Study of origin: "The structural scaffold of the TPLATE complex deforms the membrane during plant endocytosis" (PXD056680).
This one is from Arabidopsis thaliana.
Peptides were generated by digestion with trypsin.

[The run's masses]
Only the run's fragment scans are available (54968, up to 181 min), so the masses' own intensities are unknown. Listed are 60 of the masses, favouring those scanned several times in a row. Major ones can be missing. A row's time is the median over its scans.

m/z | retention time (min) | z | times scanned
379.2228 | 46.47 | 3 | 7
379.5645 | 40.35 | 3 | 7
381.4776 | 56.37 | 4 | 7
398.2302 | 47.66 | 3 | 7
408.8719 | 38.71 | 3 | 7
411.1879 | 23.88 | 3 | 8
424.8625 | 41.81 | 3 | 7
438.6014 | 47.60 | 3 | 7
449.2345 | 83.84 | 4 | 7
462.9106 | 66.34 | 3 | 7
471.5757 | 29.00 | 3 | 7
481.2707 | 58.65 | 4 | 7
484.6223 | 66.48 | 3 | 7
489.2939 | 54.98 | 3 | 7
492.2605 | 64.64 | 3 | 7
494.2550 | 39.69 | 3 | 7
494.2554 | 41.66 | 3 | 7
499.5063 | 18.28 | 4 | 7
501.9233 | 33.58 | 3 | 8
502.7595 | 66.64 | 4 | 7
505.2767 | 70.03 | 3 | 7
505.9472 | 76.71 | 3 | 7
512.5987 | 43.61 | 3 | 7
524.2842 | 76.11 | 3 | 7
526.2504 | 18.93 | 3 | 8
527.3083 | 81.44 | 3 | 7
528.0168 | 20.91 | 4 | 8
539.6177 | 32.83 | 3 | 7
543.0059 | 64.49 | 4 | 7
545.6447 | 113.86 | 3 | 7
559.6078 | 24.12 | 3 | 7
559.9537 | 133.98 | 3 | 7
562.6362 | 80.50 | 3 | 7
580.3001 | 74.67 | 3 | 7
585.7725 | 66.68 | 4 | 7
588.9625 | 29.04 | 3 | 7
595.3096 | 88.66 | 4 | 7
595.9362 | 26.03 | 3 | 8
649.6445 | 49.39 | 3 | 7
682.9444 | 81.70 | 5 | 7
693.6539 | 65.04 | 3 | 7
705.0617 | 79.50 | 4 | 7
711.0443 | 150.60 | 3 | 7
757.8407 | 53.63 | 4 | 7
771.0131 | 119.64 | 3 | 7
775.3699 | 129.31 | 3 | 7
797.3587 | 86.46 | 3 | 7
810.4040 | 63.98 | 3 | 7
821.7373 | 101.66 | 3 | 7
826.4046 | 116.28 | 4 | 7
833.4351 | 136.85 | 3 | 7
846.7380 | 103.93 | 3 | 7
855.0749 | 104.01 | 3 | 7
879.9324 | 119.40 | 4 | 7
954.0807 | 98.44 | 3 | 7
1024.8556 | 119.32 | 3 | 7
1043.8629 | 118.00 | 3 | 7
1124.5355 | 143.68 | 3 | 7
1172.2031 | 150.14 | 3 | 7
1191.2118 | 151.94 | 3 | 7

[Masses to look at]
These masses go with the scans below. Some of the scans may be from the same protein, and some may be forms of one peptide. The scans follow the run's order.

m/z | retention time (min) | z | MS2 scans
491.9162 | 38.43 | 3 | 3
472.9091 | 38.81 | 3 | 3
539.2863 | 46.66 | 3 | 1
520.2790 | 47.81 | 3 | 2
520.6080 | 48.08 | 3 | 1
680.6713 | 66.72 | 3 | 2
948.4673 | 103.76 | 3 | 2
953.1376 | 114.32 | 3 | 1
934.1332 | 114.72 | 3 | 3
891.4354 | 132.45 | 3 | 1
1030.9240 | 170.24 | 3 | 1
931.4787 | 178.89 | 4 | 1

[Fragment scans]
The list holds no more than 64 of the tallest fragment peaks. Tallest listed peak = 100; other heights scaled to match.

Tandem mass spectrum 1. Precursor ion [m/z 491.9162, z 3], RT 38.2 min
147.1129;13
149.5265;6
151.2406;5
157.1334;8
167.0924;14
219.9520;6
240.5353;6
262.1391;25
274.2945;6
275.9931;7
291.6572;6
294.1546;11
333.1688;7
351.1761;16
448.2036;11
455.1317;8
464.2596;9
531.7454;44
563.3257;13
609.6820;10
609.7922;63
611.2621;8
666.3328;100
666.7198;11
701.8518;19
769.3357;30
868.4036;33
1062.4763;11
Peak identities: 147.1129 y1, 262.1391 y2, 448.2036 y4, 611.2621 y5, 769.3357 y7, 868.4036 y8, 1062.4763 y9, 531.7454 y9++, 609.7922 y11++, 666.3328 y12++, 701.8518 y13++, 294.1546 internal VH(+57.02), 351.1761 internal GVH(+57.02), 464.2596 internal LGVH(+57.02)
Assignment: AALGVH(+57.02)VSAYGEDK
Confidence: highly likely

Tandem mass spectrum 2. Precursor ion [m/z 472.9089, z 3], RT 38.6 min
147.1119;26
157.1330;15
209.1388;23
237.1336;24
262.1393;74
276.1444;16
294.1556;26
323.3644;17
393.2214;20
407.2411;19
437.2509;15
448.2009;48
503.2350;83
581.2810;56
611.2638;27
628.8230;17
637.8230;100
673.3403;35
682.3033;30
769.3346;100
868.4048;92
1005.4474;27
Compared with scan 1, the neutral mass is about 57.02 Da lighter. Shared peaks include that scan's y1, y2, y4, y5, y7 and y8. Moved by the same mass, divided by the ion's charge: scan 1's y9++ to 503.2350, y11++ to 581.2810, y12++ to 637.8230, y13++ to 673.3403.
Peak identities: 147.1119 y1, 262.1393 y2, 448.2009 y4, 611.2638 y5, 682.3033 y6, 769.3346 y7, 868.4048 y8, 503.2350 y9++, 581.2810 y11++, 637.8230 y12++, 673.3403 y13++, 628.8230 y12-H2O++, 209.1388 internal VH-CO, 237.1336 internal VH, 294.1556 internal GVH, 393.2214 internal GVHV, 407.2411 internal LGVH
Assignment: AALGVHVSAYGEDK
Confidence: almost certain

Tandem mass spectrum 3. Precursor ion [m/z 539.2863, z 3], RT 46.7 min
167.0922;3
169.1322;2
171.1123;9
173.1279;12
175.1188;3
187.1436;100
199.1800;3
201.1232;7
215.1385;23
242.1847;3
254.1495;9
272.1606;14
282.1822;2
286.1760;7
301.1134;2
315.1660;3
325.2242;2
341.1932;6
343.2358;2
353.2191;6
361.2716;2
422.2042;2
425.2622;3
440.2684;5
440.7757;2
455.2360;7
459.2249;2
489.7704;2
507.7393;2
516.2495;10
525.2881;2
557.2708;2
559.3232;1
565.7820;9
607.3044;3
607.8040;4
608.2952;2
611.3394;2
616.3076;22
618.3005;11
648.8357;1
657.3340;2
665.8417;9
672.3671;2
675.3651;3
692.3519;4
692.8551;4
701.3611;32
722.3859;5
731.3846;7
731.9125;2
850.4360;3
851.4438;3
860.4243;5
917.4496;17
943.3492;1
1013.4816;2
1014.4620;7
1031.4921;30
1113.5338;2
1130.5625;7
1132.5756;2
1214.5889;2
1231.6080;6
Peak identities: 341.1932 y2, 455.2360 y3, 618.3005 y4, 731.3846 y5, 860.4243 y6, 917.4496 y7, 459.2249 y7++, 1031.4921 y8, 516.2495 y8++, 1130.5625 y9, 565.7820 y9++, 1231.6080 y10, 616.3076 y10++, 665.8417 y11++, 701.3611 y12++, 215.1385 b2, 286.1760 b3, 422.2042 y6-NH3++, 1013.4816 y8-H2O, 1014.4620 y8-NH3, 507.7393 y8-NH3++, 1113.5338 y9-NH3, 557.2708 y9-NH3++, 1214.5889 y10-NH3, 607.3044 y10-H2O++, 657.3340 y11-NH3++, 692.3519 y12-H2O++, 187.1436 a2, 171.1123 internal AV, 173.1279 internal VT-CO, 201.1232 internal VT, 254.1495 internal AVT-H2O, 272.1606 internal AVT, 301.1134 internal NGE, 315.1660 internal TVN, 607.8040 y10-H2O++ 13C, 692.8551 y12-H2O++ 13C
Assignment: TIAVTVNGEIYNH(+57.02)K
Confidence: more likely than not

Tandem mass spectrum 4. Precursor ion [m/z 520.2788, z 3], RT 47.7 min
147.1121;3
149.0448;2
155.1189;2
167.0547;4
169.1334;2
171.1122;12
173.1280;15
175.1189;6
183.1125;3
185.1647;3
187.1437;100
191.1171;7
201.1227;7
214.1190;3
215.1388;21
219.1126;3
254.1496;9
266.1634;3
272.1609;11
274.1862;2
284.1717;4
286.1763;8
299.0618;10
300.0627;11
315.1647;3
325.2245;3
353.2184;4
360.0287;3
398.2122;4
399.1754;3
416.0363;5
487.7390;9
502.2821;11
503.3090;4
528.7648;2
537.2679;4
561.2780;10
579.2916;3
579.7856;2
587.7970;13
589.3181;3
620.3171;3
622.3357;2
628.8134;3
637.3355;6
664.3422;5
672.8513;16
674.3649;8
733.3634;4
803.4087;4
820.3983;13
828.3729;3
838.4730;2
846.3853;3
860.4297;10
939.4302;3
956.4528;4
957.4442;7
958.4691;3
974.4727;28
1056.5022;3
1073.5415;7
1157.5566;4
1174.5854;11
Peak identities: 147.1121 y1, 284.1717 y2, 398.2122 y3, 561.2780 y4, 674.3649 y5, 803.4087 y6, 860.4297 y7, 974.4727 y8, 487.7390 y8++, 1073.5415 y9, 537.2679 y9++, 1174.5854 y10, 587.7970 y10++, 637.3355 y11++, 672.8513 y12++, 215.1388 b2, 286.1763 b3, 266.1634 y2-H2O, 956.4528 y8-H2O, 957.4442 y8-NH3, 1056.5022 y9-NH3, 528.7648 y9-NH3++, 1157.5566 y10-NH3, 579.2916 y10-NH3++, 628.8134 y11-NH3++, 664.3422 y12-NH3++, 187.1437 a2, 171.1122 internal AV, 173.1280 internal VT-CO, 183.1125 internal VT-H2O, 201.1227 internal VT, 214.1190 internal VN, 254.1496 internal AVT-H2O, 272.1609 internal AVT, 315.1647 internal TVN
Assignment: TIAVTVNGEIYNHK
Confidence: almost certain

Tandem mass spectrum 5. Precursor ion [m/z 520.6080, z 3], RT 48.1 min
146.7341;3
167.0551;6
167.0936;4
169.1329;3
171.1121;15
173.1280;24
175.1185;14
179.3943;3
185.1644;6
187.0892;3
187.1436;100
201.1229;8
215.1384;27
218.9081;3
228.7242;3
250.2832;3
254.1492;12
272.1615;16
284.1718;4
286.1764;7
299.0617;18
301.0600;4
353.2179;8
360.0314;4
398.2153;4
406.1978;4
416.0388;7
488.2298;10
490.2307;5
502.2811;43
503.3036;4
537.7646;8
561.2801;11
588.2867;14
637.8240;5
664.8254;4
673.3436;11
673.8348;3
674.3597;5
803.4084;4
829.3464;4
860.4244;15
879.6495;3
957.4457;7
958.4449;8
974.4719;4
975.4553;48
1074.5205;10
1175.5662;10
Compared with scan 4, the neutral mass is about 0.99 Da heavier. Shared peaks include that scan's b2, b3, y2, y3, y4, y5, y6 and y7. Shifted by that mass, divided by the ion's charge: that scan's y8 to 975.4553, y8++ to 488.2298, y9 to 1074.5205, y9++ to 537.7646, y10 to 1175.5662.
Peak identities: 284.1718 y2, 398.2153 y3, 561.2801 y4, 674.3597 y5, 803.4084 y6, 860.4244 y7, 975.4553 y8, 488.2298 y8++, 1074.5205 y9, 537.7646 y9++, 1175.5662 y10, 588.2867 y10++, 637.8240 y11++, 673.3436 y12++, 215.1384 b2, 286.1764 b3, 957.4457 y8-H2O, 664.8254 y12-NH3++, 187.1436 a2, 171.1121 internal AV, 173.1280 internal VT-CO, 201.1229 internal VT, 254.1492 internal AVT-H2O, 272.1615 internal AVT, 406.1978 internal EIY, 958.4449 y8-H2O 13C
Assignment: TIAVTVN(+0.98)GEIYNHK
Confidence: almost certain

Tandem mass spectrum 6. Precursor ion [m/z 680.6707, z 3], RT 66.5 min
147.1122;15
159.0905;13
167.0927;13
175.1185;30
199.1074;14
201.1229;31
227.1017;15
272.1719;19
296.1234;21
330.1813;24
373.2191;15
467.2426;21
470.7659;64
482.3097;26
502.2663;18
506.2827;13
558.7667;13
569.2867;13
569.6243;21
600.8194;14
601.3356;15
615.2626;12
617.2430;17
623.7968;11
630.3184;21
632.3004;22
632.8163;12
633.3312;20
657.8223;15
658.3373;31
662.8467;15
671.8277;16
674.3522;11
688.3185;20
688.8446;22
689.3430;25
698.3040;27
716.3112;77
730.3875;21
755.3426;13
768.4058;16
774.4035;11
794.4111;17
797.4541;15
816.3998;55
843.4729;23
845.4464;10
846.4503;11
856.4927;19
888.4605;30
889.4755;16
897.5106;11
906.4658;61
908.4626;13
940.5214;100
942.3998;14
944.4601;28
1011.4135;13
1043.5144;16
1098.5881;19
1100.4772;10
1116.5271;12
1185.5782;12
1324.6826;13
Peak identities: 147.1122 y1, 601.3356 y5, 730.3875 y6, 843.4729 y7, 940.5214 y8, 470.7659 y8++, 506.2827 y9++, 1098.5881 y10, 1324.6826 y12, 662.8467 y12++, 199.1074 b2, 617.2430 b6, 716.3112 b7, 942.3998 b9, 1100.4772 b11, 698.3040 b7-H2O, 1011.4135 b10-H2O, 615.2626 internal PSTDDV
Assignment: TPSTDDVPESAPLEGHFLK
Confidence: almost certain

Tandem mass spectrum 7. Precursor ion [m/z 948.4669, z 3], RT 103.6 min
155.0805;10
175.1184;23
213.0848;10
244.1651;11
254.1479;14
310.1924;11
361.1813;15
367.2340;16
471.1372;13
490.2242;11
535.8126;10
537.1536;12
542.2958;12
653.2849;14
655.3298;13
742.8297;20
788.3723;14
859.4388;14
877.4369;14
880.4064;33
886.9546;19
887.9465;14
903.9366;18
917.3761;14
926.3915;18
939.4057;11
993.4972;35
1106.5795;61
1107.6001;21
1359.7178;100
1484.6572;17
Peak identities: 175.1184 y1, 361.1813 y3, 490.2242 y4, 653.2849 y5, 880.4064 y7, 993.4972 y8, 1106.5795 y9, 1359.7178 y12, 542.2958 b4, 877.4369 b7, 1484.6572 b12, 742.8297 b12++, 155.0805 internal PG, 254.1479 internal PGV, 367.2340 internal PGVL
Assignment: (+43.01)-KEQIFSTYSDNQPGVLIQVYEGER
Confidence: less likely

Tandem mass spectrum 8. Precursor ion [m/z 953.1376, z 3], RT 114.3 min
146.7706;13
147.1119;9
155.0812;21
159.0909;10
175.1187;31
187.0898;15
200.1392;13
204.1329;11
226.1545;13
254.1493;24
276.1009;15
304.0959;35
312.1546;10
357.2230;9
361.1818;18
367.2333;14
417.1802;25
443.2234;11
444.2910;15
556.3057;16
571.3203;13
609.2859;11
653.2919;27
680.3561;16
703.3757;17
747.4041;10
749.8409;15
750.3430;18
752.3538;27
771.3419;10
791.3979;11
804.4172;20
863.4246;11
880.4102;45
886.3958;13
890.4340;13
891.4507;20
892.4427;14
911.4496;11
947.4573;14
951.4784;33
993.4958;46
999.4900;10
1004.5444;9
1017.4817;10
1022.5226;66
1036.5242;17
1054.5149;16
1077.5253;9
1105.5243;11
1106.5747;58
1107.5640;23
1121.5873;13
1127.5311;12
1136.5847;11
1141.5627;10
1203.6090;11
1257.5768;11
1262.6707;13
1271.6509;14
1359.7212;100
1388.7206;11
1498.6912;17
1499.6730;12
Peak identities: 175.1187 y1, 361.1818 y3, 653.2919 y5, 752.3538 y6, 880.4102 y7, 993.4958 y8, 1106.5747 y9, 1262.6707 y11, 1359.7212 y12, 680.3561 y12++, 443.2234 b3, 556.3057 b4, 703.3757 b5, 891.4507 b7, 1054.5149 b8, 1498.6912 b12, 749.8409 b12++, 947.4573 precursor-NH3+++, 155.0812 internal PG, 254.1493 internal PGV, 367.2333 internal PGVL, 750.3430 b12++ 13C
Assignment: (+57.02)-KEQIFSTYSDNQPGVLIQVYEGER
Confidence: about even
Alternatives: KE(+57.02)QIFSTYSDNQPGVLIQVYEGER, less likely; K(+57.02)EQIFSTYSDNQPGVLIQVYEGER, less likely
The doubt is over which residue is modified.

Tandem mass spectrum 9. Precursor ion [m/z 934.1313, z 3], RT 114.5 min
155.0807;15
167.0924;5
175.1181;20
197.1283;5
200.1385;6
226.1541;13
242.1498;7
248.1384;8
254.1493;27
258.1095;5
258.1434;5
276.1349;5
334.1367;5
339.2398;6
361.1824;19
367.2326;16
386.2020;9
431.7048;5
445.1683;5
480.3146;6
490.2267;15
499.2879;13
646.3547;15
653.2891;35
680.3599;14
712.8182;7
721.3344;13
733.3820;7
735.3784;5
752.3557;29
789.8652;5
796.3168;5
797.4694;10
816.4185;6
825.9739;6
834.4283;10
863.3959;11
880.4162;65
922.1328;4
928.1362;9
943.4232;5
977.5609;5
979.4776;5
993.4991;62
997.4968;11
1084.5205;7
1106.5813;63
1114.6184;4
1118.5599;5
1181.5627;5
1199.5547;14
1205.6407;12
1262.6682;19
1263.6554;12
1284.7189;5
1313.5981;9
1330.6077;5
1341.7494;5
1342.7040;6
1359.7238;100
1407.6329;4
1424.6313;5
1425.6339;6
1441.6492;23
Peak identities: 175.1181 y1, 361.1824 y3, 490.2267 y4, 653.2891 y5, 752.3557 y6, 880.4162 y7, 993.4991 y8, 1106.5813 y9, 1205.6407 y10, 1262.6682 y11, 1359.7238 y12, 680.3599 y12++, 258.1434 b2, 386.2020 b3, 499.2879 b4, 646.3547 b5, 733.3820 b6, 834.4283 b7, 997.4968 b8, 1084.5205 b9, 1199.5547 b10, 1313.5981 b11, 1441.6492 b12, 721.3344 b12++, 863.3959 y7-NH3, 431.7048 y7-H2O++, 1342.7040 y12-NH3, 735.3784 y13-H2O++, 816.4185 b7-H2O, 979.4776 b8-H2O, 1181.5627 b10-H2O, 1424.6313 b12-NH3, 712.8182 b12-NH3++, 789.8652 b14-NH3++, 928.1362 precursor-H2O+++, 155.0807 internal PG, 242.1498 internal QI, 254.1493 internal PGV, 258.1095 internal EQ, 367.2326 internal PGVL, 445.1683 internal SDNQ, 480.3146 internal PGVLI, 1425.6339 b12-NH3 13C
Assignment: KEQIFSTYSDNQPGVLIQVYEGER
Confidence: almost certain

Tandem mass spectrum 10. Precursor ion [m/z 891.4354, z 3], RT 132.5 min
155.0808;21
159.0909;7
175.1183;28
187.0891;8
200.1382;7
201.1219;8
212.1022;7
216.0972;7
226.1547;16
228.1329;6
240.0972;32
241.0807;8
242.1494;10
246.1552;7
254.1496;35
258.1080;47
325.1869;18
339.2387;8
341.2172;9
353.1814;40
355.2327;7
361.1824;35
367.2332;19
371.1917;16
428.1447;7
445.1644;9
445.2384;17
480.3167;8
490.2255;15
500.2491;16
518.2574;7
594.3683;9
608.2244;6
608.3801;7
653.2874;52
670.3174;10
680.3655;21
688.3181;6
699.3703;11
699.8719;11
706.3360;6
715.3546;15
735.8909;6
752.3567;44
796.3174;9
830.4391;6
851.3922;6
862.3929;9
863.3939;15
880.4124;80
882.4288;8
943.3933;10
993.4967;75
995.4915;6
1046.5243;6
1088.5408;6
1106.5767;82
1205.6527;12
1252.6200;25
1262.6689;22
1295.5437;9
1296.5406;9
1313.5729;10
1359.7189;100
Compared with scan 9, the neutral mass is about 128.09 Da lighter. Shared peaks include that scan's y6, y7, y8, y9, y10, y11, y12 and y12++. Shifted by that mass: that scan's b3 to 258.1080 (b2 here), b4 to 371.1917 (b3 here), b5 to 518.2574 (b4 here), b7 to 706.3360 (b6 here), b12 to 1313.5729 (b11 here).
Peak identities: 175.1183 y1, 361.1824 y3, 490.2255 y4, 653.2874 y5, 752.3567 y6, 880.4124 y7, 993.4967 y8, 1106.5767 y9, 1205.6527 y10, 1262.6689 y11, 1359.7189 y12, 680.3655 y12++, 258.1080 b2, 371.1917 b3, 518.2574 b4, 706.3360 b6, 1313.5729 b11, 863.3939 y7-NH3, 240.0972 b2-H2O, 241.0807 b2-NH3, 353.1814 b3-H2O, 500.2491 b4-H2O, 851.3922 b7-H2O, 1295.5437 b11-H2O, 1296.5406 b11-NH3, 155.0808 internal PG, 200.1382 internal QV-CO, 228.1329 internal QV, 242.1494 internal QI, 254.1496 internal PGV, 341.2172 internal IQV, 355.2327 internal LIQ, 367.2332 internal PGVL, 445.1644 internal SDNQ, 480.3167 internal PGVLI
Assignment: EQIFSTYSDNQPGVLIQVYEGER
Confidence: almost certain

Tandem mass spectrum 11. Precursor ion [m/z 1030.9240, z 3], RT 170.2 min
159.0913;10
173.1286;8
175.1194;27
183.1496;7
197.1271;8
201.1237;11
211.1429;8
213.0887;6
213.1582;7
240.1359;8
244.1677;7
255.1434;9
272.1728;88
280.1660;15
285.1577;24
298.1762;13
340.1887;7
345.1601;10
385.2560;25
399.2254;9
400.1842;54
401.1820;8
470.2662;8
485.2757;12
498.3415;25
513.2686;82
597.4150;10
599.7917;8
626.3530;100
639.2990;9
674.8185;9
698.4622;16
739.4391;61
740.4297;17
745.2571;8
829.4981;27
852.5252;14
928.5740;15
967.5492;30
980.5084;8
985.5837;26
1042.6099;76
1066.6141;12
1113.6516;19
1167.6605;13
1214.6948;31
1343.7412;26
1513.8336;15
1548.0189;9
Peak identities: 175.1194 y1, 272.1728 y2, 385.2560 y3, 498.3415 y4, 597.4150 y5, 698.4622 y6, 829.4981 y7, 928.5740 y8, 985.5837 y9, 1042.6099 y10, 1113.6516 y11, 1214.6948 y12, 1343.7412 y13, 1513.8336 y15, 285.1577 b2, 400.1842 b3, 513.2686 b4, 626.3530 b5, 739.4391 b6, 852.5252 b7, 967.5492 b8, 1066.6141 b9, 1167.6605 b10, 255.1434 y2-NH3, 485.2757 a4, 173.1286 internal VT-CO, 183.1496 internal PL-CO, 201.1237 internal VT, 211.1429 internal PL, 213.1582 internal VL, 280.1660 internal VTP-H2O, 298.1762 internal VTP, 345.1601 internal GGVM, 399.2254 internal TPLS, 470.2662 internal QDLL
Assignment: (+57.02)-VQDLLLLDVTPLSLGLETAGGVMTVLIPR
Confidence: more likely than not

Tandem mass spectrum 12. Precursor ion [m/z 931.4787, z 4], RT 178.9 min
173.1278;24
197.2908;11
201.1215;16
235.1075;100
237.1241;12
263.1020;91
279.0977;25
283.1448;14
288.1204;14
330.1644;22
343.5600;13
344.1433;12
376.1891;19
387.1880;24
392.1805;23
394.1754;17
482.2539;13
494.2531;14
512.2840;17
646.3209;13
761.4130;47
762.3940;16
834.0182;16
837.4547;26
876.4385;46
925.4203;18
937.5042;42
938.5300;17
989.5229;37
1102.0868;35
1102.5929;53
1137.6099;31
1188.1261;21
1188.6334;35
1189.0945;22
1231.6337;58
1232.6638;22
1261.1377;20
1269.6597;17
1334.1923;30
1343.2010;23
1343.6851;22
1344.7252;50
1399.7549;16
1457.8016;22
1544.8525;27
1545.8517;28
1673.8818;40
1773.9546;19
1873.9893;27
Peak identities: 761.4130 y6, 876.4385 y7, 989.5229 y8, 1102.5929 y9, 1231.6337 y10, 1344.7252 y11, 1457.8016 y12, 1544.8525 y13, 1673.8818 y14, 837.4547 y14++, 1873.9893 y16, 937.5042 y16++, 1102.0868 y19++, 1137.6099 y20++, 1188.1261 y21++, 1269.6597 y22++, 1343.2010 y23++, 1399.7549 y24++, 263.1020 b2, 376.1891 b3, 925.4203 b8, 1261.1377 y22-NH3++, 1334.1923 y23-H2O++, 235.1075 a2, 173.1278 internal TV-CO, 201.1215 internal TV, 279.0977 internal DY, 288.1204 internal TAD, 330.1644 internal TLD, 387.1880 internal GTLD, 392.1805 internal LDY, 1188.6334 y21++ 13C, 1545.8517 y13 13C
Assignment: DFIGTLDYIFYTADTLTVESLLELLDEESLRK
Confidence: almost certain

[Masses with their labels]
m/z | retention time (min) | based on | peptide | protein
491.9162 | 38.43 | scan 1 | AALGVH(+57.02)VSAYGEDK | ASN3
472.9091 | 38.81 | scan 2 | AALGVHVSAYGEDK | ASN3
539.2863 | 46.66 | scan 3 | TIAVTVNGEIYNH(+57.02)K (uncertain) | ASN3, if the peptide is right
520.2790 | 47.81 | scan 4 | TIAVTVNGEIYNHK | ASN3
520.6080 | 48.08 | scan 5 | TIAVTVN(+0.98)GEIYNHK | ASN3
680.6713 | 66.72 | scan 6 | TPSTDDVPESAPLEGHFLK | CCR4-1
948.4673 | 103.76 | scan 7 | (+43.01)-KEQIFSTYSDNQPGVLIQVYEGER (only a guess) | HSP70-4, if the peptide is right
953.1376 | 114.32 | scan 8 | (+57.02)-KEQIFSTYSDNQPGVLIQVYEGER (only a guess) | HSP70-4, if the peptide is right
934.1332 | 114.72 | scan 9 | KEQIFSTYSDNQPGVLIQVYEGER | HSP70-4
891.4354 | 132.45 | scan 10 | EQIFSTYSDNQPGVLIQVYEGER | HSP70-4
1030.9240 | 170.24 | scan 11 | (+57.02)-VQDLLLLDVTPLSLGLETAGGVMTVLIPR (uncertain) | HSP70-4, if the peptide is right
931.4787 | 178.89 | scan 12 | DFIGTLDYIFYTADTLTVESLLELLDEESLRK | CCR4-1

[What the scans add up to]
- Scans 1, 2, 4 and 5: 2 peptides of Asparagine synthetase [glutamine-hydrolyzing] 3 (ASN3, Q9LFU1). These scans cover residues 69-82 and 545-558 of its 578 residues. Scan 3 may belong here too.
- Scans 6 and 12: 2 peptides of Carbon catabolite repressor protein 4 homolog 1 (CCR4-1, Q8W0Z9). These scans cover residues 32-50 and 539-570 of its 602 residues.
- Scans 9 and 10: 2 peptides of Heat shock 70 kDa protein 4 (HSP70-4, Q9LHA8). These scans cover residues 430-453 of its 650 residues. Scans 7, 8 and 11 may belong here too.